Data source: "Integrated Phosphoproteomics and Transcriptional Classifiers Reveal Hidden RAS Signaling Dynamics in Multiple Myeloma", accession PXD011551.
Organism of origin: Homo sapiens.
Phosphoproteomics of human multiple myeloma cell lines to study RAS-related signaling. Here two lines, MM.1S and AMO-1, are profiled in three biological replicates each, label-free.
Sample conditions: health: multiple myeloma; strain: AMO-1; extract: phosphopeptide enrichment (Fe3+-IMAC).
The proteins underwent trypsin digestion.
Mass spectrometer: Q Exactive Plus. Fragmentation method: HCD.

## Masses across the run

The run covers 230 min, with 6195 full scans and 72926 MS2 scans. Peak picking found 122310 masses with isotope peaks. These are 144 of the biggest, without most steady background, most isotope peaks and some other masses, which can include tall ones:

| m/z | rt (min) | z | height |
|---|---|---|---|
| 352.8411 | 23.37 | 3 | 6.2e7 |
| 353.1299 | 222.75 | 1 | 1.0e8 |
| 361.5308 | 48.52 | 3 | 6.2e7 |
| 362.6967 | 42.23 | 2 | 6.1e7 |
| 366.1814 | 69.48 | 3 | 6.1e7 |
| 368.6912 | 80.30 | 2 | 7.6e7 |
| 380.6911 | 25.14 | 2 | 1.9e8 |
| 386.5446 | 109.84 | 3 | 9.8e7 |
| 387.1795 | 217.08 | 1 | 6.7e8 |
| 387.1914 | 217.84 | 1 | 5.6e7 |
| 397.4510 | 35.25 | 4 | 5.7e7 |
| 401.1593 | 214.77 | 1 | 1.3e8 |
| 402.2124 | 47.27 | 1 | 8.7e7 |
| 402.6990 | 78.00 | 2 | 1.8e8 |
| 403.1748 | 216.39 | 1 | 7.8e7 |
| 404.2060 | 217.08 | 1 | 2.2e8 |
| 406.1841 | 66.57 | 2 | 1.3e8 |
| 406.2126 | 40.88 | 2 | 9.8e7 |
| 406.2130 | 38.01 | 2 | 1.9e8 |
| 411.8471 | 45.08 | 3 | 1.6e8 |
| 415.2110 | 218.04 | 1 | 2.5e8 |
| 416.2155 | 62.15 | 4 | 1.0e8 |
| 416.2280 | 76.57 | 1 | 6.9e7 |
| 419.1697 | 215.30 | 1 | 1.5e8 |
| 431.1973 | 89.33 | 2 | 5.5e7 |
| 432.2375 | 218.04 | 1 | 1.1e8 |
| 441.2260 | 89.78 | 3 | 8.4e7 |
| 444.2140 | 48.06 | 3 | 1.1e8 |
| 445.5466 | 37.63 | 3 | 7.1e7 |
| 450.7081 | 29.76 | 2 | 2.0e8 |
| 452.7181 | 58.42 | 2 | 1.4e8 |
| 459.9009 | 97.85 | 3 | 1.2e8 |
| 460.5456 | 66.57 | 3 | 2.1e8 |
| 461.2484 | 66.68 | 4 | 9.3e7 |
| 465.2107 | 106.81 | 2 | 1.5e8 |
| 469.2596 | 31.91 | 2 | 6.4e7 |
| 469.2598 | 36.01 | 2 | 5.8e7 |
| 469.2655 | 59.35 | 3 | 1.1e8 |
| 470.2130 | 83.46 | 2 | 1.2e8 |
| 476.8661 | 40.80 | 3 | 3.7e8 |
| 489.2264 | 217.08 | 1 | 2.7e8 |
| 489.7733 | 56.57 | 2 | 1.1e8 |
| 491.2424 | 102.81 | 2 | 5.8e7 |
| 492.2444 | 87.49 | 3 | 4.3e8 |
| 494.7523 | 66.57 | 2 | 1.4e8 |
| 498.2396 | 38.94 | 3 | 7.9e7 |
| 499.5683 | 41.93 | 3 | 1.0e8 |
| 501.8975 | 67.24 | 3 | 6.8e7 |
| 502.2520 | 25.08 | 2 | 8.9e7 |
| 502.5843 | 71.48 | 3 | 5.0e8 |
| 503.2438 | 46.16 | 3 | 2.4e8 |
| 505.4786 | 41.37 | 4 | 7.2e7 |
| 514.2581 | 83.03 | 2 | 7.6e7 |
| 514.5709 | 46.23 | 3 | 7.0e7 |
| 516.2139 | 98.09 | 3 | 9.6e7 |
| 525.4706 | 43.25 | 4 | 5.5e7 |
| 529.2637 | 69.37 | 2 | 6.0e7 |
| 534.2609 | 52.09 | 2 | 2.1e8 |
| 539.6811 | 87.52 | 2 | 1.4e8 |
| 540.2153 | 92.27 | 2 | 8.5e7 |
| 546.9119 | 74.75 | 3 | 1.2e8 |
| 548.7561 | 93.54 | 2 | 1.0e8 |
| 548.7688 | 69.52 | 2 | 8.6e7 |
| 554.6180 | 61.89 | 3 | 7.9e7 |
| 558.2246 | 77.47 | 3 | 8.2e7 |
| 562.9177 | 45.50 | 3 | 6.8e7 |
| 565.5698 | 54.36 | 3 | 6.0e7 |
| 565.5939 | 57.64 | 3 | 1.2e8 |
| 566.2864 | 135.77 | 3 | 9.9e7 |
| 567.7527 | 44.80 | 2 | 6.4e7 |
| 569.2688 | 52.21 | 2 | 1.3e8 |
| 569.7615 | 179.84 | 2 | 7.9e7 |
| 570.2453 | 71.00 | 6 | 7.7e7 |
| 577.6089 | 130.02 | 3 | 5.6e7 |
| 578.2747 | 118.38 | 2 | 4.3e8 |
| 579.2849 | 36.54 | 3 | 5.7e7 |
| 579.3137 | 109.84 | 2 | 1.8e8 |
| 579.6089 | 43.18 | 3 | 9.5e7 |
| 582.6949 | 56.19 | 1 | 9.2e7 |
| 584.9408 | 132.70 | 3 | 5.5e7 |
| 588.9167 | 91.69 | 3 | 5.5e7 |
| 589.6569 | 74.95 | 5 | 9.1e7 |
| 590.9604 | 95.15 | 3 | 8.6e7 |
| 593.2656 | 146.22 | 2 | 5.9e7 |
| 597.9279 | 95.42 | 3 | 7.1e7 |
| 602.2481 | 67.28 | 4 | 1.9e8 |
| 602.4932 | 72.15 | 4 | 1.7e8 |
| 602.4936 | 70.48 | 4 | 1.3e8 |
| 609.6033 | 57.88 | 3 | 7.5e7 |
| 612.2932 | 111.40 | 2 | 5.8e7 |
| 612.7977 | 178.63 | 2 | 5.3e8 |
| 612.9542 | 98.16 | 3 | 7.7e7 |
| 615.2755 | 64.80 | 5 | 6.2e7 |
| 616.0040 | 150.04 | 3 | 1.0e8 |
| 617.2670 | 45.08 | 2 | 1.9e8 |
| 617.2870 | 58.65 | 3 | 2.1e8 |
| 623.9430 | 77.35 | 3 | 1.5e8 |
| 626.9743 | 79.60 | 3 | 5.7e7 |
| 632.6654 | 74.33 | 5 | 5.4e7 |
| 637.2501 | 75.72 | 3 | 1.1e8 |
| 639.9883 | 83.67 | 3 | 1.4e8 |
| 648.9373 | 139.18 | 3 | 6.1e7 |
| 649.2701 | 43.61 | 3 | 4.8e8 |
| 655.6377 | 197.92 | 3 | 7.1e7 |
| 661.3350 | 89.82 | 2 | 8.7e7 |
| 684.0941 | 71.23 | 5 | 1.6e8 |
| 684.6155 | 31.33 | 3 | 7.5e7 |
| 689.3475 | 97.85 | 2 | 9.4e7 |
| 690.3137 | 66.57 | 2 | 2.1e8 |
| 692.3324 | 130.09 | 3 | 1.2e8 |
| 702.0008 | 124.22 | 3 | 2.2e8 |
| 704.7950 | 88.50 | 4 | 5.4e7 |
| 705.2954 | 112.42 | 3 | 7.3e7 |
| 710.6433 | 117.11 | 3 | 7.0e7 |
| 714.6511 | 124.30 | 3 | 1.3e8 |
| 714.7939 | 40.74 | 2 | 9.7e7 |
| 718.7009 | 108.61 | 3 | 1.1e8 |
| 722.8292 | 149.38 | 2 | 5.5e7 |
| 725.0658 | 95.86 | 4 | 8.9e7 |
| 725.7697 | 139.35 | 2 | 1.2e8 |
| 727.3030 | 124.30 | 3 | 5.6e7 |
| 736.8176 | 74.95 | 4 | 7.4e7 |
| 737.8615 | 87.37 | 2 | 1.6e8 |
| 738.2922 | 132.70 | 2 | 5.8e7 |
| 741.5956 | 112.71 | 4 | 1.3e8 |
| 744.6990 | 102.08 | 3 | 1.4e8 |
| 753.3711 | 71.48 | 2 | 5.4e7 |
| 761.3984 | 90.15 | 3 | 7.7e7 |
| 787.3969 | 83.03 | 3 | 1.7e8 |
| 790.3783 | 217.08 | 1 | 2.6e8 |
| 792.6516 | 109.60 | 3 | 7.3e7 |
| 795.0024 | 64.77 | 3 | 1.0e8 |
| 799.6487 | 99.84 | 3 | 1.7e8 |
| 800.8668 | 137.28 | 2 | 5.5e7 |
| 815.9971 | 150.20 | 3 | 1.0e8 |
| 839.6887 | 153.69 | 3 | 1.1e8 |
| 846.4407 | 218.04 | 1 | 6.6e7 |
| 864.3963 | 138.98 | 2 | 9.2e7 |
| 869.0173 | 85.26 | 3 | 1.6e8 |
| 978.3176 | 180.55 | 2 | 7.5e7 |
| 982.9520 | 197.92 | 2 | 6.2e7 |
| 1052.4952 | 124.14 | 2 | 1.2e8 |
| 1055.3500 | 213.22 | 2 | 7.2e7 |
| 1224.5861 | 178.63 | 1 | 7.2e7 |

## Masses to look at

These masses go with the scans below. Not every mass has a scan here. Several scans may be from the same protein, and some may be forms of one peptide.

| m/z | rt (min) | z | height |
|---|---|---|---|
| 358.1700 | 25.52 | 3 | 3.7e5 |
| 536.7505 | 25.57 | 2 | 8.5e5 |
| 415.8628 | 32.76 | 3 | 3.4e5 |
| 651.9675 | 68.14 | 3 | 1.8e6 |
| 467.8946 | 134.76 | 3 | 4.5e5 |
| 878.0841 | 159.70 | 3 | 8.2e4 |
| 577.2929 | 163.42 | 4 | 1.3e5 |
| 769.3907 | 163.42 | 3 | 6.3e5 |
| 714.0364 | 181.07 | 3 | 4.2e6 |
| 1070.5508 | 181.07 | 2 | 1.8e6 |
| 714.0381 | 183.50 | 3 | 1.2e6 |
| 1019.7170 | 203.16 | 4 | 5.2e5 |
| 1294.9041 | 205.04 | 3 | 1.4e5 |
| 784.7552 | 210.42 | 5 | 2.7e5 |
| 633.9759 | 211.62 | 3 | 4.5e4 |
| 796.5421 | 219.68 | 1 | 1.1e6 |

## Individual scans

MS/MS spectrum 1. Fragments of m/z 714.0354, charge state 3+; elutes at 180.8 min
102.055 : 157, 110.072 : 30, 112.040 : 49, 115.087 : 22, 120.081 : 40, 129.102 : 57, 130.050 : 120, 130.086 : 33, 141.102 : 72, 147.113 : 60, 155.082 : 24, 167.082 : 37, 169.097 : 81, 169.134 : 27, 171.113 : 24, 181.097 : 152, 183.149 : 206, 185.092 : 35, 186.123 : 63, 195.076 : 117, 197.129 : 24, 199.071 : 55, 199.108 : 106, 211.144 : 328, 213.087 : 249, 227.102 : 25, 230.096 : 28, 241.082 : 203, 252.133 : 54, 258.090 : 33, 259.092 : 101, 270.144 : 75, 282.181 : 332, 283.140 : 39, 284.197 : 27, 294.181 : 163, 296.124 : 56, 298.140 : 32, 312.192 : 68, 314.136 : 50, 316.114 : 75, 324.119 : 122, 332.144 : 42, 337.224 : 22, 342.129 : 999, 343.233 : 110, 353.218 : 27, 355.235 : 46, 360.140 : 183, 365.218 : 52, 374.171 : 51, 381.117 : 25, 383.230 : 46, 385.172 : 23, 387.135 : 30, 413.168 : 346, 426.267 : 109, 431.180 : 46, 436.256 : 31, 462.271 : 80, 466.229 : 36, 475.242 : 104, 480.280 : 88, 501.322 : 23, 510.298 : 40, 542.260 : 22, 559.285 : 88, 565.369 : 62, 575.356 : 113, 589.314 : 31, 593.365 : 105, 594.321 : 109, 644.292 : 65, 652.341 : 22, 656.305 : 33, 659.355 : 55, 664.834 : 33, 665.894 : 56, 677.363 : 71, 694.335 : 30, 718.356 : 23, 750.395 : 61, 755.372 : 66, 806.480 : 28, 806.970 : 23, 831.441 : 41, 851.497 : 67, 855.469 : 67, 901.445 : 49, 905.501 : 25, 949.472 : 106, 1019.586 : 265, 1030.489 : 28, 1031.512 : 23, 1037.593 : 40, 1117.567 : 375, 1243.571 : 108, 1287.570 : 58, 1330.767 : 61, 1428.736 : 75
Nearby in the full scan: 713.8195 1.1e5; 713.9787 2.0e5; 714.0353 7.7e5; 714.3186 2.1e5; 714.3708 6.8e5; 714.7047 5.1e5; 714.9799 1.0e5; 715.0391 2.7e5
Fragment annotation: [(147.113, "y1"), (343.233, "y3"), (652.341, "y5"), (949.472, "y8"), (475.242, "y8^2"), (1117.567, "y10"), (559.285, "y10^2"), (1428.736, "y13"), (750.395, "y14^2"), (855.469, "y16^2"), (594.321, "y17^3"), (130.050, "b1"), (259.092, "b2"), (360.140, "b3"), (431.180, "b4"), (129.102, "y1-18"), (130.086, "y1-17"), (426.267, "y4-98"), (851.497, "y8-98"), (466.229, "y8-18^2"), (1019.586, "y10-98"), (510.298, "y10-98^2"), (1330.767, "y13-98"), (665.894, "y13-98^2"), (806.480, "y16-98^2"), (241.082, "b2-18"), (342.129, "b3-18"), (413.168, "b4-18"), (694.335, "b7-18"), (102.055, "a1"), (332.144, "a3"), (141.102, "internal AP-28"), (169.097, "internal AP"), (169.134, "internal PV-28"), (171.113, "internal PT-28"), (181.097, "internal PT-18"), (183.149, "internal PL-28"), (197.129, "internal PV"), (199.108, "internal PT"), (211.144, "internal PL"), (252.133, "internal TAP-18"), (270.144, "internal TAP"), (282.181, "internal APL"), (294.181, "internal PTI-18"), (298.140, "internal PAE"), (312.192, "internal PTI"), (353.218, "internal APLA"), (383.230, "internal TAPL"), (480.280, "internal PLAPT"), (593.365, "internal PLAPTI")]
Candidate sequences:
1. (+42.01)-SETAPLAPTIPAPAEKT(+79.97)PVK	very strong
Protein: Histone H1.3 (H1-3, P16402)

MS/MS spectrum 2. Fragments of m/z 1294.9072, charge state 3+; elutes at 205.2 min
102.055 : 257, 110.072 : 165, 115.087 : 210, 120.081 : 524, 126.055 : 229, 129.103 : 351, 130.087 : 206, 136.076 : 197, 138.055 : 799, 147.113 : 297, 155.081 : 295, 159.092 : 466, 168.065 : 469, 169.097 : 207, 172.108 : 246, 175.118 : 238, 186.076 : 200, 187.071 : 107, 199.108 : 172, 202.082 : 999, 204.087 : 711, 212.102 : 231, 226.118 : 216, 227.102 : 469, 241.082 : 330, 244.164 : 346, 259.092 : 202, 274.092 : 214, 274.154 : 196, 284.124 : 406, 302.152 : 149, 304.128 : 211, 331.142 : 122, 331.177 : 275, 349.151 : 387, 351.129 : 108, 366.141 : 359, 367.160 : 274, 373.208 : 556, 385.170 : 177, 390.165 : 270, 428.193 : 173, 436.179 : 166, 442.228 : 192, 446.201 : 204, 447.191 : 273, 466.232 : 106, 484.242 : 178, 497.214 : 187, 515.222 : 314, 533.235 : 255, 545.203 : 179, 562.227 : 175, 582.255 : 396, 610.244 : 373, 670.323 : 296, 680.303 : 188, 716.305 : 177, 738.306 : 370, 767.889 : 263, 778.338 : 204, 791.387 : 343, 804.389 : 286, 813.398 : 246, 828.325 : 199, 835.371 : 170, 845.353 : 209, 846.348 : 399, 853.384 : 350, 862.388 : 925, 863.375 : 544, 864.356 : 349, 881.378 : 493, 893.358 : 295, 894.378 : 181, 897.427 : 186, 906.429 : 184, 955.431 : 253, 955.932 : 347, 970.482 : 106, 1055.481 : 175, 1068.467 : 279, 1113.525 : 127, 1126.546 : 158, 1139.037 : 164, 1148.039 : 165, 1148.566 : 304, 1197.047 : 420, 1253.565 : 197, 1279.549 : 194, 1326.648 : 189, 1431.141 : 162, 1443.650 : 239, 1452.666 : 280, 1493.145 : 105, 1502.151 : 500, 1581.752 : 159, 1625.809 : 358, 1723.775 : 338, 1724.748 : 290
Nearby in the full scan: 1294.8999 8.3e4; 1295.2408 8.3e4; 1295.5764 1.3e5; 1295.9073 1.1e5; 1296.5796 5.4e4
Fragment annotation: [(147.113, "y1"), (373.208, "y3"), (738.306, "y6"), (1068.467, "y9"), (778.338, "y13^2"), (1723.775, "y15"), (862.388, "y15^2"), (955.431, "y16^2"), (1055.481, "y18^2"), (1197.047, "y21^2"), (202.082, "b2"), (349.151, "b3"), (436.179, "b4"), (881.378, "b9"), (129.103, "y1-18"), (130.087, "y1-17"), (442.228, "y4-98"), (1625.809, "y15-98"), (813.398, "y15-98^2"), (853.384, "y15-18^2"), (1452.666, "y26-98^2"), (1493.145, "y26-17^2"), (331.142, "b3-18"), (562.227, "b6-18"), (716.305, "b8-18"), (863.375, "b9-18"), (864.356, "b9-17"), (212.102, "internal GPG"), (284.124, "internal PAD"), (385.170, "internal PADT"), (390.165, "internal PEY"), (484.242, "internal PADTV"), (670.323, "internal PADTVW"), (102.055, "Imm-E"), (120.081, "Imm-F"), (136.076, "Imm-Y"), (159.092, "Imm-W"), (955.932, "y16^2 isotope")]
Candidate sequences:
1. SNFSSGPGFPEYGYPADTVWPAMEQVSSRPTS(+79.97)PEK	strong
Protein: Protein transport protein Sec16A (SEC16A, O15027)

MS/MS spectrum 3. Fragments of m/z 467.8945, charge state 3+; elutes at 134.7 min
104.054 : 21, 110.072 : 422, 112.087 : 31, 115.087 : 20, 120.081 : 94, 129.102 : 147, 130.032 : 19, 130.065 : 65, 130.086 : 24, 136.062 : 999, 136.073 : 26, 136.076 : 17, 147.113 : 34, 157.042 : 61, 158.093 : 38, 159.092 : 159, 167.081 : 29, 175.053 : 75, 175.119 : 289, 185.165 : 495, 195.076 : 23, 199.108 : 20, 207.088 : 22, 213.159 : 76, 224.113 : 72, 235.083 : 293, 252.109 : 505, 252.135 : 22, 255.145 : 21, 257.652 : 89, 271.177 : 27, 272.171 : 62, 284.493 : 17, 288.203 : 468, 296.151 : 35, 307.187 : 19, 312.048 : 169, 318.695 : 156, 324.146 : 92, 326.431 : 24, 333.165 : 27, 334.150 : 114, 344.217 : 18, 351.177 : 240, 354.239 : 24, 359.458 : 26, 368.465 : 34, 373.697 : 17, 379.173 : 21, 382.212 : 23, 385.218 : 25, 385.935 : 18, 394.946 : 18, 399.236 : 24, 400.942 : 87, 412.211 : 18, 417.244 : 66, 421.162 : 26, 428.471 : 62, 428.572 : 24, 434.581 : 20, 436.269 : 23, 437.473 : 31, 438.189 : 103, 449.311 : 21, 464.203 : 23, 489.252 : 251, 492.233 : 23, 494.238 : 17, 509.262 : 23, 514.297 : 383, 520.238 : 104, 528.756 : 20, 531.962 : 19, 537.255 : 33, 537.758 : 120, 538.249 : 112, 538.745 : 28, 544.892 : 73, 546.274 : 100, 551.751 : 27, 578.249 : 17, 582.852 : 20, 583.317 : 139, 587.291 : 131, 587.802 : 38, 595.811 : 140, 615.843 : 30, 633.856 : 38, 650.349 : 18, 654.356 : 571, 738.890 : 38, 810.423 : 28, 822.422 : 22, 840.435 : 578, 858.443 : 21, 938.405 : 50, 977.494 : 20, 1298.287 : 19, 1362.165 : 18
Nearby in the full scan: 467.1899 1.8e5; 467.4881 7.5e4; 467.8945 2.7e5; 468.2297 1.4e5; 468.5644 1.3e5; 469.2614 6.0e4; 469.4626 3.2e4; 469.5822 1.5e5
Fragment annotation: [(175.119, "y1"), (288.203, "y2"), (417.244, "y3"), (514.297, "y4"), (257.652, "y4^2"), (938.405, "y7"), (213.159, "b2"), (158.093, "y1-17"), (271.177, "y2-17"), (399.236, "y3-18"), (583.317, "y5-98"), (654.356, "y6-98"), (840.435, "y7-98"), (977.494, "y8-98"), (489.252, "y8-98^2"), (546.274, "y9-98^2"), (595.811, "y10-98^2"), (185.165, "a2"), (224.113, "internal NH-28"), (252.109, "internal NH"), (296.151, "internal HW-28"), (324.146, "internal HW"), (351.177, "internal VNH"), (438.189, "internal NHW"), (537.255, "internal VNHW"), (110.072, "Imm-H"), (112.087, "Imm-R-17"), (159.092, "Imm-W")]
Candidate sequences:
1. IVNHWAS(+79.97)PELR	very strong
Protein: Protein transport protein Sec16A (SEC16A, O15027)

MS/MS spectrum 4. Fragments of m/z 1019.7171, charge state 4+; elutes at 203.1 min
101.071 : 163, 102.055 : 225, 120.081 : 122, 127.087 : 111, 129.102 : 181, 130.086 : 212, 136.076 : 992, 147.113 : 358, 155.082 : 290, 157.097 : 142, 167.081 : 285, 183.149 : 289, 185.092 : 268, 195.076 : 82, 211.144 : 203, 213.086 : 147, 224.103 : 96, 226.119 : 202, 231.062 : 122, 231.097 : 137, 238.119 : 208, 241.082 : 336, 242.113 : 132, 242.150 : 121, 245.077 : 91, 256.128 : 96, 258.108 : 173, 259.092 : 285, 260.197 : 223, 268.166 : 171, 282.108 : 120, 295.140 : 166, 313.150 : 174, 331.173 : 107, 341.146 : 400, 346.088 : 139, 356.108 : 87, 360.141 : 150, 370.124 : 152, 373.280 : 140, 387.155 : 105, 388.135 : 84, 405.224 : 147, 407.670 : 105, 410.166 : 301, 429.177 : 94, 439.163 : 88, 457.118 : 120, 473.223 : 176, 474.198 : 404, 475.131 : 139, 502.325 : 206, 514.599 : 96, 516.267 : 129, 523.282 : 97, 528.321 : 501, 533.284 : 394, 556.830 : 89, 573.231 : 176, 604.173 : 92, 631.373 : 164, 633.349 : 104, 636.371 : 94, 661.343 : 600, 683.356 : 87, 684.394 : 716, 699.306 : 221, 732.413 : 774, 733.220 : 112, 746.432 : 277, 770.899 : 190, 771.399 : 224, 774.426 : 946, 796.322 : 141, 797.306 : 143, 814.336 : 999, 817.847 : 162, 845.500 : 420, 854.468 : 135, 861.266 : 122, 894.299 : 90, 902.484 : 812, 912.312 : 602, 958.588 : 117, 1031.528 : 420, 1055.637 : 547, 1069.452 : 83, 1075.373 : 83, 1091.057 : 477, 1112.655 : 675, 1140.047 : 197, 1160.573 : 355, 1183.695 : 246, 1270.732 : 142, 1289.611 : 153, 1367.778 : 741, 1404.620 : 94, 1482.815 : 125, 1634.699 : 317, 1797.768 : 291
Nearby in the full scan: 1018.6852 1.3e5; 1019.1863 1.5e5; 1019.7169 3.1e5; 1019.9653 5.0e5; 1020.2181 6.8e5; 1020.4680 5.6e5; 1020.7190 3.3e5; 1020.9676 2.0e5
Fragment annotation: [(147.113, "y1"), (260.197, "y2"), (373.280, "y3"), (502.325, "y4"), (631.373, "y5"), (732.413, "y6"), (845.500, "y7"), (958.588, "y8"), (1055.637, "y9"), (528.321, "y9^2"), (1112.655, "y10"), (556.830, "y10^2"), (1183.695, "y11"), (1270.732, "y12"), (1367.778, "y13"), (684.394, "y13^2"), (1482.815, "y14"), (854.468, "y16^2"), (1140.047, "y21^2"), (405.224, "b3"), (533.284, "b4"), (661.343, "b5"), (331.173, "b5^2"), (774.426, "b6"), (902.484, "b7"), (1031.528, "b8"), (516.267, "b8^2"), (1160.573, "b9"), (1289.611, "b10"), (1634.699, "b13"), (817.847, "b13^2"), (1797.768, "b14"), (129.102, "y1-18"), (130.086, "y1-17"), (1091.057, "y21-98^2"), (633.349, "a5"), (746.432, "a6"), (127.087, "internal PG-28"), (155.082, "internal PG"), (157.097, "internal PS-28"), (167.081, "internal PS-18"), (183.149, "internal PL-28"), (185.092, "internal PS"), (211.144, "internal PL"), (213.086, "internal DP"), (224.103, "internal PGS-18"), (226.119, "internal PQ"), (231.062, "internal DD"), (231.097, "internal TE"), (238.119, "internal PSA-18"), (241.082, "internal EE-18"), (242.113, "internal PGS"), (242.150, "internal QI"), (245.077, "internal ED"), (256.128, "internal PSA"), (258.108, "internal QE"), (259.092, "internal EE"), (268.166, "internal GPL"), (313.150, "internal PSAG"), (341.146, "internal PQD"), (346.088, "internal DDD"), (360.141, "internal TEE"), (370.124, "internal EEE-18"), (387.155, "internal QEE"), (388.135, "internal EEE"), (473.223, "internal LTEE"), (475.131, "internal EDDD"), (101.071, "Imm-Q"), (102.055, "Imm-E"), (120.081, "Imm-F"), (136.076, "Imm-Y")]
Candidate sequences:
1. RTFQQIQEEEDDDYPGSYS(+79.97)PQDPSAGPLLTEELIK	moderate
2. RTFQQIQEEEDDDYPGS(+79.97)YSPQDPSAGPLLTEELIK	very weak
Protein: Regulation of nuclear pre-mRNA domain-containing protein 1B (RPRD1B, Q9NQG5)

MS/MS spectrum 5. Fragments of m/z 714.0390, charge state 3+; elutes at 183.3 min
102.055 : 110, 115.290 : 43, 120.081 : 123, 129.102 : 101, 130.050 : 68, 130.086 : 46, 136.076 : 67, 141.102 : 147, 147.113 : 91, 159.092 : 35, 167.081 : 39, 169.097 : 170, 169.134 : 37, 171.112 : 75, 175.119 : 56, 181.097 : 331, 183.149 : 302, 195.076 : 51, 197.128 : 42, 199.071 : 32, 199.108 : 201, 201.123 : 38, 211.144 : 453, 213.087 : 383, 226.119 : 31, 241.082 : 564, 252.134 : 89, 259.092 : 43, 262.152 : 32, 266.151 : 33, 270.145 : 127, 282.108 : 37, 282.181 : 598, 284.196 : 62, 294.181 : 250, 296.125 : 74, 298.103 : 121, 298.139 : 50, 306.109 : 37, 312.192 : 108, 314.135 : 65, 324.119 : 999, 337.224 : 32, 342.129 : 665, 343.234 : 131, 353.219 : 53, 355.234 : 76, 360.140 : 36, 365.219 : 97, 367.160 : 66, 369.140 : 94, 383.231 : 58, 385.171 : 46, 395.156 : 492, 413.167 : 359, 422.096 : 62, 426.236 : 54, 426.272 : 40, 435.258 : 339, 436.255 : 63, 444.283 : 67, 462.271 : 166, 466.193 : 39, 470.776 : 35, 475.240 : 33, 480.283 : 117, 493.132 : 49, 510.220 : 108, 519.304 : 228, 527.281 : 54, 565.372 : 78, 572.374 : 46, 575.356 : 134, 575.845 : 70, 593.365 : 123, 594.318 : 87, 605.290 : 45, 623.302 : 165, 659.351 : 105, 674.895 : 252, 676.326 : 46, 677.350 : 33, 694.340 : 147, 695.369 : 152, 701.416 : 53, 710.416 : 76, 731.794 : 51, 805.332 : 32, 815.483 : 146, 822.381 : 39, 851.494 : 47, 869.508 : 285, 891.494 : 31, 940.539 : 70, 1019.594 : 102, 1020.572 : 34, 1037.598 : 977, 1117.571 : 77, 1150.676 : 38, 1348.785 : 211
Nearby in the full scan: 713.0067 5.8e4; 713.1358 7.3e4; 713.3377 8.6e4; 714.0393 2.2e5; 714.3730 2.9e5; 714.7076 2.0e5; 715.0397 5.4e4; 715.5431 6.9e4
Fragment annotation: [(147.113, "y1"), (343.234, "y3"), (444.283, "y4"), (572.374, "y5"), (701.416, "y6"), (869.508, "y8"), (435.258, "y8^2"), (940.539, "y9"), (470.776, "y9^2"), (1037.598, "y10"), (519.304, "y10^2"), (1150.676, "y11"), (575.845, "y11^2"), (1348.785, "y13"), (674.895, "y13^2"), (710.416, "y14^2"), (815.483, "y16^2"), (129.102, "y1-18"), (130.086, "y1-17"), (426.272, "y4-18"), (851.494, "y8-18"), (1019.594, "y10-18"), (1020.572, "y10-17"), (241.082, "b2-98"), (342.129, "b3-98"), (422.096, "b3-18"), (413.167, "b4-98"), (493.132, "b4-18"), (510.220, "b5-98"), (623.302, "b6-98"), (694.340, "b7-98"), (141.102, "internal AP-28"), (169.097, "internal AP"), (169.134, "internal PV-28"), (171.112, "internal PT-28"), (181.097, "internal PT-18"), (183.149, "internal PL-28"), (197.128, "internal PV"), (199.108, "internal PT"), (211.144, "internal PL"), (252.134, "internal TAP-18"), (266.151, "internal PAP"), (270.145, "internal TAP"), (282.181, "internal APL"), (294.181, "internal PTI-18"), (298.139, "internal PAE"), (312.192, "internal PTI"), (353.219, "internal APLA"), (383.231, "internal TAPL"), (426.236, "internal PAEK"), (480.283, "internal PLAPT"), (527.281, "internal PAEKT"), (593.365, "internal PLAPTI"), (102.055, "Imm-E")]
Candidate sequences:
1. (+42.01)-S(+79.97)ETAPLAPTIPAPAEKTPVK	weak
2. (+42.01)-SET(+79.97)APLAPTIPAPAEKTPVK	weak
Protein: Histone H1.3 (H1-3, P16402)

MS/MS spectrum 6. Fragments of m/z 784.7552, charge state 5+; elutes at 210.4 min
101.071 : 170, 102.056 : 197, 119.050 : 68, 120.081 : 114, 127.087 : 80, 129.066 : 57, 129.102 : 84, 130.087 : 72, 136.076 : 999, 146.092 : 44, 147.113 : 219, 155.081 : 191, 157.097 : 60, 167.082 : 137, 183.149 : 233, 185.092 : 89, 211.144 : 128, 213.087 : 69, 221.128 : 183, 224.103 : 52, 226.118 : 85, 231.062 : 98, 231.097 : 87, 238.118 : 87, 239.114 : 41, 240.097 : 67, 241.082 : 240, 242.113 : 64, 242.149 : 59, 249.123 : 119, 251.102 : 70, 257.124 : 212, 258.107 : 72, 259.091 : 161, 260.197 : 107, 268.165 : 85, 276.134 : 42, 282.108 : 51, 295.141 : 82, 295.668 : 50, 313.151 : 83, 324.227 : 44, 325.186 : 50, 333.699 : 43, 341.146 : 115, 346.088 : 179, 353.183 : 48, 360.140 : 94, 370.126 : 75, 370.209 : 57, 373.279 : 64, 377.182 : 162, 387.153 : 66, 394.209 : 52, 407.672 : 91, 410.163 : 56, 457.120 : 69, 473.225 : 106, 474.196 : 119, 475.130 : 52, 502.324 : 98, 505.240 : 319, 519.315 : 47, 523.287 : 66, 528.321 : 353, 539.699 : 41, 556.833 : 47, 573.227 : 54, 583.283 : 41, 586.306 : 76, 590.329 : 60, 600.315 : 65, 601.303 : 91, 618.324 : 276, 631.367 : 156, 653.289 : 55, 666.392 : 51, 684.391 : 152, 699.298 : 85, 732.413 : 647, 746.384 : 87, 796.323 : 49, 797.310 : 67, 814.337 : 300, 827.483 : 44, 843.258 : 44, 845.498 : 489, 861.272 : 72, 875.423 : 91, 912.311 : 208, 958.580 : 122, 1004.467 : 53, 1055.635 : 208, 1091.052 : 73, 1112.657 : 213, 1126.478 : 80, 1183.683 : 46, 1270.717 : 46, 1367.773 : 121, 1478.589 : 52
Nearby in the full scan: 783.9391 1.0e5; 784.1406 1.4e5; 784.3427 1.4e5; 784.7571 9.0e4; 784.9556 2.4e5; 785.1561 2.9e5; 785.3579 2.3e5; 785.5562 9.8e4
Fragment annotation: [(147.113, "y1"), (260.197, "y2"), (373.279, "y3"), (502.324, "y4"), (631.367, "y5"), (732.413, "y6"), (845.498, "y7"), (958.580, "y8"), (1055.635, "y9"), (528.321, "y9^2"), (1112.657, "y10"), (556.833, "y10^2"), (1183.683, "y11"), (1270.717, "y12"), (1367.773, "y13"), (684.391, "y13^2"), (249.123, "b2"), (377.182, "b3"), (505.240, "b4"), (618.324, "b5"), (746.384, "b6"), (875.423, "b7"), (1004.467, "b8"), (1478.589, "b12"), (129.102, "y1-18"), (130.087, "y1-17"), (827.483, "y7-18"), (519.315, "y9-18^2"), (1091.052, "y21-98^2"), (600.315, "b5-18"), (601.303, "b5-17"), (221.128, "a2"), (590.329, "a5"), (127.087, "internal PG-28"), (129.066, "internal AG"), (155.081, "internal PG"), (157.097, "internal PS-28"), (167.082, "internal PS-18"), (183.149, "internal PL-28"), (185.092, "internal PS"), (211.144, "internal PL"), (213.087, "internal DP"), (224.103, "internal PGS-18"), (226.118, "internal PQ"), (231.062, "internal DD"), (231.097, "internal TE"), (240.097, "internal QE-18"), (241.082, "internal EE-18"), (242.113, "internal PGS"), (242.149, "internal QI"), (251.102, "internal SY"), (257.124, "internal QQ"), (258.107, "internal QE"), (259.091, "internal EE"), (268.165, "internal GPL"), (276.134, "internal FQ"), (313.151, "internal PSAG"), (324.227, "internal PLL"), (341.146, "internal PQD"), (346.088, "internal DDD"), (360.140, "internal TEE"), (370.209, "internal QQI"), (387.153, "internal QEE"), (473.225, "internal LTEE"), (475.130, "internal EDDD"), (523.287, "internal PSAGPL"), (101.071, "Imm-Q"), (102.056, "Imm-E"), (120.081, "Imm-F"), (136.076, "Imm-Y")]
Candidate sequences:
1. TFQQIQEEEDDDYPGSYS(+79.97)PQDPSAGPLLTEELIK	moderate
2. TFQQIQEEEDDDYPGS(+79.97)YSPQDPSAGPLLTEELIK	very weak
Protein: Regulation of nuclear pre-mRNA domain-containing protein 1B (RPRD1B, Q9NQG5)

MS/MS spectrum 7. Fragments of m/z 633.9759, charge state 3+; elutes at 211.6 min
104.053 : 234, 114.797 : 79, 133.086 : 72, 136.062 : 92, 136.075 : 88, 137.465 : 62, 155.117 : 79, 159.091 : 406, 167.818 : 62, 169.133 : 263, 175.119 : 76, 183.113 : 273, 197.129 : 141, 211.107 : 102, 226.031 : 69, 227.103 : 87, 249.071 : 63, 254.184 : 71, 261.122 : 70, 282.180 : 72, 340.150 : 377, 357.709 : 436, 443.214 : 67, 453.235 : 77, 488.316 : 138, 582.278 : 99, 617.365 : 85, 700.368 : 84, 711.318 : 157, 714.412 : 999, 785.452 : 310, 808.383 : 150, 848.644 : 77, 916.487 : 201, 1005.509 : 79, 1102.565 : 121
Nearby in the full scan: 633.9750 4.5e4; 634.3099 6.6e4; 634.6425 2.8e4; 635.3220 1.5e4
Fragment annotation: [(175.119, "y1"), (488.316, "y4"), (617.365, "y5"), (714.412, "y6"), (357.709, "y6^2"), (785.452, "y7"), (916.487, "y8"), (1102.565, "y9"), (183.113, "b2-98"), (282.180, "b3-98"), (700.368, "b7-98"), (227.103, "internal PE"), (261.122, "internal PY"), (104.053, "Imm-M"), (136.075, "Imm-Y"), (159.091, "Imm-W")]
Candidate sequences:
1. S(+79.97)LVGTPYWMAPELISR	strong
2. SLVGT(+79.97)PYWMAPELISR	very weak
Protein: Serine/threonine-protein kinase PAK 4 (PAK4, O96013)

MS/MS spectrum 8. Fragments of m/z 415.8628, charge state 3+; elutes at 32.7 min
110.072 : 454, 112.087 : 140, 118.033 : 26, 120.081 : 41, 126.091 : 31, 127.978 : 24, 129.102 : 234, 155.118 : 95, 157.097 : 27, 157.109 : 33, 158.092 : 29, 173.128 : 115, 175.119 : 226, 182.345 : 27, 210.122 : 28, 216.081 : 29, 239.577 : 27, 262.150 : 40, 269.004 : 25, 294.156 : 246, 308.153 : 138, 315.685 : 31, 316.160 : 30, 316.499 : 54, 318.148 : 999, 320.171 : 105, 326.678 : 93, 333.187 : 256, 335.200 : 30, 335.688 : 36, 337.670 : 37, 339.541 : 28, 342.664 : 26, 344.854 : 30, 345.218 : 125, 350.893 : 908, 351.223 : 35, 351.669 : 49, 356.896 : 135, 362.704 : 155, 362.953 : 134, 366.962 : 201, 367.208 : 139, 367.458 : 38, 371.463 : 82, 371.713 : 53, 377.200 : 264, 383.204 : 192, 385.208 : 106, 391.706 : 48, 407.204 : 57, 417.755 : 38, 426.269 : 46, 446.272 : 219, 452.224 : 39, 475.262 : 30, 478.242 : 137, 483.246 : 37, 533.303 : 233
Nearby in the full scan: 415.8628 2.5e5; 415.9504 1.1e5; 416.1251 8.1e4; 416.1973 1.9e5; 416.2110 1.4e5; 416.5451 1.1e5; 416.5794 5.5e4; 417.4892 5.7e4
Fragment annotation: [(175.119, "y1"), (262.150, "y2"), (333.187, "y3"), (446.272, "y4"), (533.303, "y5"), (335.688, "y6^2"), (483.246, "y9^2"), (157.109, "y1-18"), (158.092, "y1-17"), (316.160, "y3-17"), (326.678, "y6-18^2"), (320.171, "b3-98"), (407.204, "b4-98"), (478.242, "b5-98"), (308.153, "b6-98^2"), (351.669, "b7-98^2"), (383.204, "precursor-98^3"), (110.072, "Imm-H"), (112.087, "Imm-R-17")]
Candidate sequences:
1. S(+79.97)LHSAHSLASR	strong
Protein: Protein transport protein Sec16A (SEC16A, O15027)

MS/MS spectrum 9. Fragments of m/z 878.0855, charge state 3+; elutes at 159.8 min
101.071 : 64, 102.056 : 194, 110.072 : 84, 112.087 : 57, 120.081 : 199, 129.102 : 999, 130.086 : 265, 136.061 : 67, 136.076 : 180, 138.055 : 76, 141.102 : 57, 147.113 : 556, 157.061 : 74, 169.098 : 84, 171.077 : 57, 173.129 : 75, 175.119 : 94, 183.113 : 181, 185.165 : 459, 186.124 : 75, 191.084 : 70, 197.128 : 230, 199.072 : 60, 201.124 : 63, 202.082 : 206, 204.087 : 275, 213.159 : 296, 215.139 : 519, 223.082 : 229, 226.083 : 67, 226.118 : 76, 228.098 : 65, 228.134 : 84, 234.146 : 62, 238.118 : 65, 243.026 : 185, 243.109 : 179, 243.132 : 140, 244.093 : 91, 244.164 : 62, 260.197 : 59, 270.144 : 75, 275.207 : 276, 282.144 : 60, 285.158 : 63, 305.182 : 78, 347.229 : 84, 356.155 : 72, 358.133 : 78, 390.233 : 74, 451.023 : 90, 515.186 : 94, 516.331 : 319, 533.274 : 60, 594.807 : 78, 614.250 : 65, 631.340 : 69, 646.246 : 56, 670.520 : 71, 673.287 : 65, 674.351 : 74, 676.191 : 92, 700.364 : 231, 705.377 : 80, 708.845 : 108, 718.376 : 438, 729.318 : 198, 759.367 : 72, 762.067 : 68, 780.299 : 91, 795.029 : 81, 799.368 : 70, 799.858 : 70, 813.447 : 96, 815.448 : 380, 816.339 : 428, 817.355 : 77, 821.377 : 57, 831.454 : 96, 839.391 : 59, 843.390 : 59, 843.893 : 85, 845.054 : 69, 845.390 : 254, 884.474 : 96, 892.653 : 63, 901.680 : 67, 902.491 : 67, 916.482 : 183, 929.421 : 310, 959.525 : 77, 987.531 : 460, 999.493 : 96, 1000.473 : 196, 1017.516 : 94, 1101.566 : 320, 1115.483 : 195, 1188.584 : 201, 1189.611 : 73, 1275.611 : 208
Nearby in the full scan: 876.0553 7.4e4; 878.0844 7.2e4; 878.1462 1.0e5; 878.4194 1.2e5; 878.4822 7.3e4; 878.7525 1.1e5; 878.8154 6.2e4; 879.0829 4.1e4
Fragment annotation: [(147.113, "y1"), (260.197, "y2"), (347.229, "y3"), (729.318, "y6"), (816.339, "y7"), (929.421, "y8"), (1000.473, "y9"), (1115.483, "y10"), (845.054, "y23^3"), (213.159, "b2"), (516.331, "b4"), (815.448, "b7"), (916.482, "b8"), (987.531, "b9"), (1101.566, "b10"), (1188.584, "b11"), (594.807, "b11^2"), (1275.611, "b12"), (759.367, "b14^2"), (129.102, "y1-18"), (130.086, "y1-17"), (631.340, "y6-98"), (356.155, "y6-18^2"), (718.376, "y7-98"), (831.454, "y8-98"), (902.491, "y9-98"), (1017.516, "y10-98"), (843.390, "b16-18^2"), (843.893, "b16-17^2"), (185.165, "a2"), (959.525, "a9"), (173.129, "internal LS-28"), (183.113, "internal LS-18"), (201.124, "internal LS"), (202.082, "internal NS"), (243.109, "internal NQ"), (244.093, "internal QD"), (358.133, "internal NQD"), (101.071, "Imm-Q"), (112.087, "Imm-R-17"), (120.081, "Imm-F")]
Candidate sequences:
1. VLFRPSDTANSSNQDALSSNT(+79.97)SLK	weak
2. VLFRPSDTANSSNQDALSS(+79.97)NTSLK	very weak
Protein: ER membrane protein complex subunit 5 (MMGT1, Q8N4V1)

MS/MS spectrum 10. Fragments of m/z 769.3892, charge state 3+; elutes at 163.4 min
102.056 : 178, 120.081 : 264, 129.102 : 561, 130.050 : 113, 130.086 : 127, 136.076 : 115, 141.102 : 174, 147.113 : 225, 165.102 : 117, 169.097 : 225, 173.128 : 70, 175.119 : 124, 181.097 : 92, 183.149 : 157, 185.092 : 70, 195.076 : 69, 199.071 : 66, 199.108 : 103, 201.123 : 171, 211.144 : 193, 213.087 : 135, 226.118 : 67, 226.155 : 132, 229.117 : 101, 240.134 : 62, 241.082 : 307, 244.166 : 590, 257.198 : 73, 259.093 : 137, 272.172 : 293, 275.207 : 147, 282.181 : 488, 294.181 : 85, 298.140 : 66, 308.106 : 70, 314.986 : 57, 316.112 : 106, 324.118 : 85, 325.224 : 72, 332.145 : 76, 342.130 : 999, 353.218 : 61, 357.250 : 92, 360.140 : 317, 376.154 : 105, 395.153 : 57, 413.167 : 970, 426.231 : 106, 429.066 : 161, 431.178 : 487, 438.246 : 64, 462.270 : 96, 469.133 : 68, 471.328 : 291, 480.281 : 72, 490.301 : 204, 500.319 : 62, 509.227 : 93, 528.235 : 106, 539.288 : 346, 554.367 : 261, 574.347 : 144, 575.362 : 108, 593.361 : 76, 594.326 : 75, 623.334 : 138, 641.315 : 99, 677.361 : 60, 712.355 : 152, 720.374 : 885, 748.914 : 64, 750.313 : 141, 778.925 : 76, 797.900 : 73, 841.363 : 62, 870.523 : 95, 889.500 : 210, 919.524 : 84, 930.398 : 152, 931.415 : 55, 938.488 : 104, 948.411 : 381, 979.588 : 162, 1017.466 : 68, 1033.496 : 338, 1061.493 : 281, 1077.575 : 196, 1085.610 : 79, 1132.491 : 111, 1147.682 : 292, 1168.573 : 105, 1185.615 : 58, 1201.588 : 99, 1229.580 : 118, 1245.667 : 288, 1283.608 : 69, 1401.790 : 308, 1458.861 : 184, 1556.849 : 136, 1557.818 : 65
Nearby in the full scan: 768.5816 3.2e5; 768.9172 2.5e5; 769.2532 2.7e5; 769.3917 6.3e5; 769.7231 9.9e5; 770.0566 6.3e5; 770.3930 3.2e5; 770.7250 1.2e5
Fragment annotation: [(147.113, "y1"), (275.207, "y2"), (471.328, "y4"), (1077.575, "y9"), (539.288, "y9^2"), (1245.667, "y11"), (623.334, "y11^2"), (1556.849, "y14"), (778.925, "y14^2"), (469.133, "b4"), (750.313, "b7"), (948.411, "b9"), (1061.493, "b10"), (1229.580, "b12"), (129.102, "y1-18"), (130.086, "y1-17"), (257.198, "y2-18"), (357.250, "y3-17"), (554.367, "y5-98"), (979.588, "y9-98"), (490.301, "y9-98^2"), (1147.682, "y11-98"), (574.347, "y11-98^2"), (1458.861, "y14-98"), (870.523, "y17-98^2"), (199.071, "b2-98"), (930.398, "b9-18"), (1033.496, "a10"), (1201.588, "a12"), (240.134, "internal APA"), (282.181, "internal APL"), (298.140, "internal PAE"), (325.224, "internal PVK"), (353.218, "internal APLA"), (480.281, "internal PLAPT"), (594.326, "internal PAPAEK"), (102.056, "Imm-E")]
Candidate sequences:
1. S(+79.97)ETAPLAPTIPAPAEKT(+79.97)PVKK	strong
2. SET(+79.97)APLAPTIPAPAEKT(+79.97)PVKK	very weak
Protein: Histone H1.3 (H1-3, P16402)

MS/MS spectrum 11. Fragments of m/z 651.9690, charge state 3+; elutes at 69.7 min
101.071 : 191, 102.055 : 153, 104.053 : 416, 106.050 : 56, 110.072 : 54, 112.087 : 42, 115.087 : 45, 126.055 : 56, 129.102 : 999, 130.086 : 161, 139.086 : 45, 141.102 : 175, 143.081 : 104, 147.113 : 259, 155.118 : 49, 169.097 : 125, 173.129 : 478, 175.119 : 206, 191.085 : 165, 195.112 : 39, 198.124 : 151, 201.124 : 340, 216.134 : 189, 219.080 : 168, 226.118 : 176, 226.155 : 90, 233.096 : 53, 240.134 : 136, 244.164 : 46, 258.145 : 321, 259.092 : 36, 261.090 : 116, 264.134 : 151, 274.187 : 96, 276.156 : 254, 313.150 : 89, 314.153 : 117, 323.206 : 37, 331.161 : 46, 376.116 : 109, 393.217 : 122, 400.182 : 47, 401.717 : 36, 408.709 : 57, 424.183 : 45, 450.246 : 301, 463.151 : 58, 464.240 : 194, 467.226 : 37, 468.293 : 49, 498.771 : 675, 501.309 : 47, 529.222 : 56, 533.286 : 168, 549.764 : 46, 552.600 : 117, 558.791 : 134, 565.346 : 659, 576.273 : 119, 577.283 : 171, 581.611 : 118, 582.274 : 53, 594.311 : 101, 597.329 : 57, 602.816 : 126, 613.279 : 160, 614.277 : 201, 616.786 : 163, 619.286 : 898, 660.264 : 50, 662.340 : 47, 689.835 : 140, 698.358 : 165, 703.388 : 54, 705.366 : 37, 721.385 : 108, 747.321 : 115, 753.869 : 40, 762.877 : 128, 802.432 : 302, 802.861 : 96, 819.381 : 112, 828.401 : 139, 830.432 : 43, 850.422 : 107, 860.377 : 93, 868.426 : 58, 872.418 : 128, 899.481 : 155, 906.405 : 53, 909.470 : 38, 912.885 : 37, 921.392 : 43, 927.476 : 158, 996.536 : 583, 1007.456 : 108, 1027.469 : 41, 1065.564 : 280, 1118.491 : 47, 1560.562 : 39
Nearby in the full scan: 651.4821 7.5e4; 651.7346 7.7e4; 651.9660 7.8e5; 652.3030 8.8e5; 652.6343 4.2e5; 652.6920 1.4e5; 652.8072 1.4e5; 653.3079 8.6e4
Fragment annotation: [(147.113, "y1"), (276.156, "y2"), (577.283, "y5"), (802.432, "y7"), (401.717, "y7^2"), (899.481, "y8"), (450.246, "y8^2"), (996.536, "y9"), (498.771, "y9^2"), (582.274, "y10^2"), (689.835, "y12^2"), (614.277, "y16^3"), (201.124, "b2"), (129.102, "y1-18"), (130.086, "y1-17"), (258.145, "y2-18"), (1065.564, "y10-98"), (533.286, "y10-98^2"), (597.329, "y11-98^2"), (698.358, "y13-98^2"), (762.877, "y14-98^2"), (802.861, "y14-18^2"), (828.401, "y15-98^2"), (314.153, "b3-18"), (860.377, "b8-98"), (576.273, "b11-98^2"), (173.129, "a2"), (191.085, "internal SM-28"), (195.112, "internal PP"), (198.124, "internal SK-18"), (216.134, "internal SK"), (219.080, "internal SM"), (226.155, "internal PK"), (233.096, "internal ME-28"), (259.092, "internal EE"), (261.090, "internal ME"), (313.150, "internal DSK-18"), (323.206, "internal PPK"), (331.161, "internal DSK"), (376.116, "internal MED"), (463.151, "internal SMED"), (102.055, "Imm-E"), (104.053, "Imm-M")]
Candidate sequences:
1. LSMEDSKS(+79.97)PPPKATEEK	very strong
Protein: Regulation of nuclear pre-mRNA domain-containing protein 1B (RPRD1B, Q9NQG5)

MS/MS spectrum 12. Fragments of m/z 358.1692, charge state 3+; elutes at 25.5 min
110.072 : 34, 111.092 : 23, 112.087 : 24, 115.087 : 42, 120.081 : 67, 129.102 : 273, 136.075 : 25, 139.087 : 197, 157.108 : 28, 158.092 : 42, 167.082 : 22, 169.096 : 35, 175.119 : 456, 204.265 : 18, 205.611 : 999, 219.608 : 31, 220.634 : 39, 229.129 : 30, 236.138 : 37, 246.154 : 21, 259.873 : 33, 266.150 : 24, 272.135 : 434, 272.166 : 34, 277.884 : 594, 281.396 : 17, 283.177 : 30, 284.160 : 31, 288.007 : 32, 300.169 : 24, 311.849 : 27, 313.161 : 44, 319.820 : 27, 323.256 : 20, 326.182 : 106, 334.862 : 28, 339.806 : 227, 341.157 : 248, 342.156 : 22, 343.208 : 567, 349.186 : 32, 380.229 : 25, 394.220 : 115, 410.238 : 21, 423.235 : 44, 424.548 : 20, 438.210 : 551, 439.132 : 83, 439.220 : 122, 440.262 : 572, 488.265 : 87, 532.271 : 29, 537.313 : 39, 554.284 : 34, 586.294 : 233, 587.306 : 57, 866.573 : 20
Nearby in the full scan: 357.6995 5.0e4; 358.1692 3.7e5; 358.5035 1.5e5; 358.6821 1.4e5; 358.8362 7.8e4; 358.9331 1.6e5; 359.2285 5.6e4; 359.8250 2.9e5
Fragment annotation: [(175.119, "y1"), (246.154, "y2"), (343.208, "y3"), (440.262, "y4"), (220.634, "y4^2"), (537.313, "y5"), (272.135, "b2"), (439.132, "b3"), (157.108, "y1-18"), (158.092, "y1-17"), (229.129, "y2-17"), (326.182, "y3-17"), (423.235, "y4-17"), (341.157, "b3-98"), (438.210, "b4-98"), (219.608, "b4-98^2"), (169.096, "internal PA"), (266.150, "internal PPA"), (112.087, "Imm-R-17")]
Candidate sequences:
1. RDS(+79.97)PPPPAR	very strong
Protein: Serine/threonine-protein kinase PAK 4 (PAK4, O96013)

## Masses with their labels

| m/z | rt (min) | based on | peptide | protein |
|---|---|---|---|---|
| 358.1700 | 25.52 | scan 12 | RDS(+79.97)PPPPAR | PAK4 |
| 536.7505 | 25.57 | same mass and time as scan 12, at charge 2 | RDS(+79.97)PPPPAR | PAK4 |
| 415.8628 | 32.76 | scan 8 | S(+79.97)LHSAHSLASR | SEC16A |
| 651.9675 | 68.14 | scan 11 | LSMEDSKS(+79.97)PPPKATEEK | RPRD1B |
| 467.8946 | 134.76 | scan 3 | IVNHWAS(+79.97)PELR | SEC16A |
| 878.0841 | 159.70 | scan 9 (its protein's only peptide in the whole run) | VLFRPSDTANSSNQDALSSNT(+79.97)SLK (site uncertain) | MMGT1 (rests on one peptide) |
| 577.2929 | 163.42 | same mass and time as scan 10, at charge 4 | S(+79.97)ETAPLAPTIPAPAEKT(+79.97)PVKK (site uncertain) | H1-3 |
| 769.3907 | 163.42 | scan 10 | S(+79.97)ETAPLAPTIPAPAEKT(+79.97)PVKK (site uncertain) | H1-3 |
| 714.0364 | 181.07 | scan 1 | (+42.01)-SETAPLAPTIPAPAEKT(+79.97)PVK | H1-3 |
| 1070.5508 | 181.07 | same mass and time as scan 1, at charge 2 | (+42.01)-SETAPLAPTIPAPAEKT(+79.97)PVK | H1-3 |
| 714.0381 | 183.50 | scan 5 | (+42.01)-S(+79.97)ETAPLAPTIPAPAEKTPVK (site uncertain) | H1-3 |
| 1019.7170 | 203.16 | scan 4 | RTFQQIQEEEDDDYPGSYS(+79.97)PQDPSAGPLLTEELIK (site uncertain) | RPRD1B |
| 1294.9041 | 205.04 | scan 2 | SNFSSGPGFPEYGYPADTVWPAMEQVSSRPTS(+79.97)PEK | SEC16A |
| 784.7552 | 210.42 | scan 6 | TFQQIQEEEDDDYPGSYS(+79.97)PQDPSAGPLLTEELIK (site uncertain) | RPRD1B |
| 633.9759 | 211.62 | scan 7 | S(+79.97)LVGTPYWMAPELISR (site uncertain) | PAK4 |
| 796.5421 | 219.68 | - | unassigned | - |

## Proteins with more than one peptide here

- Scans 1, 5 and 10: 2 peptides of Histone H1.3 (H1-3, P16402). These scans cover residues 2-22 of its 221 residues.
- Scans 2, 3 and 8: 3 peptides of Protein transport protein Sec16A (SEC16A, O15027). These scans cover residues 308-318, 1356-1366 and 1410-1444 of its 2357 residues.
- Scans 4, 6 and 11: 3 peptides of Regulation of nuclear pre-mRNA domain-containing protein 1B (RPRD1B, Q9NQG5). These scans cover residues 127-143 and 148-182 of its 326 residues.
- Scans 7 and 12: 2 peptides of Serine/threonine-protein kinase PAK 4 (PAK4, O96013). These scans cover residues 102-110 and 474-489 of its 591 residues.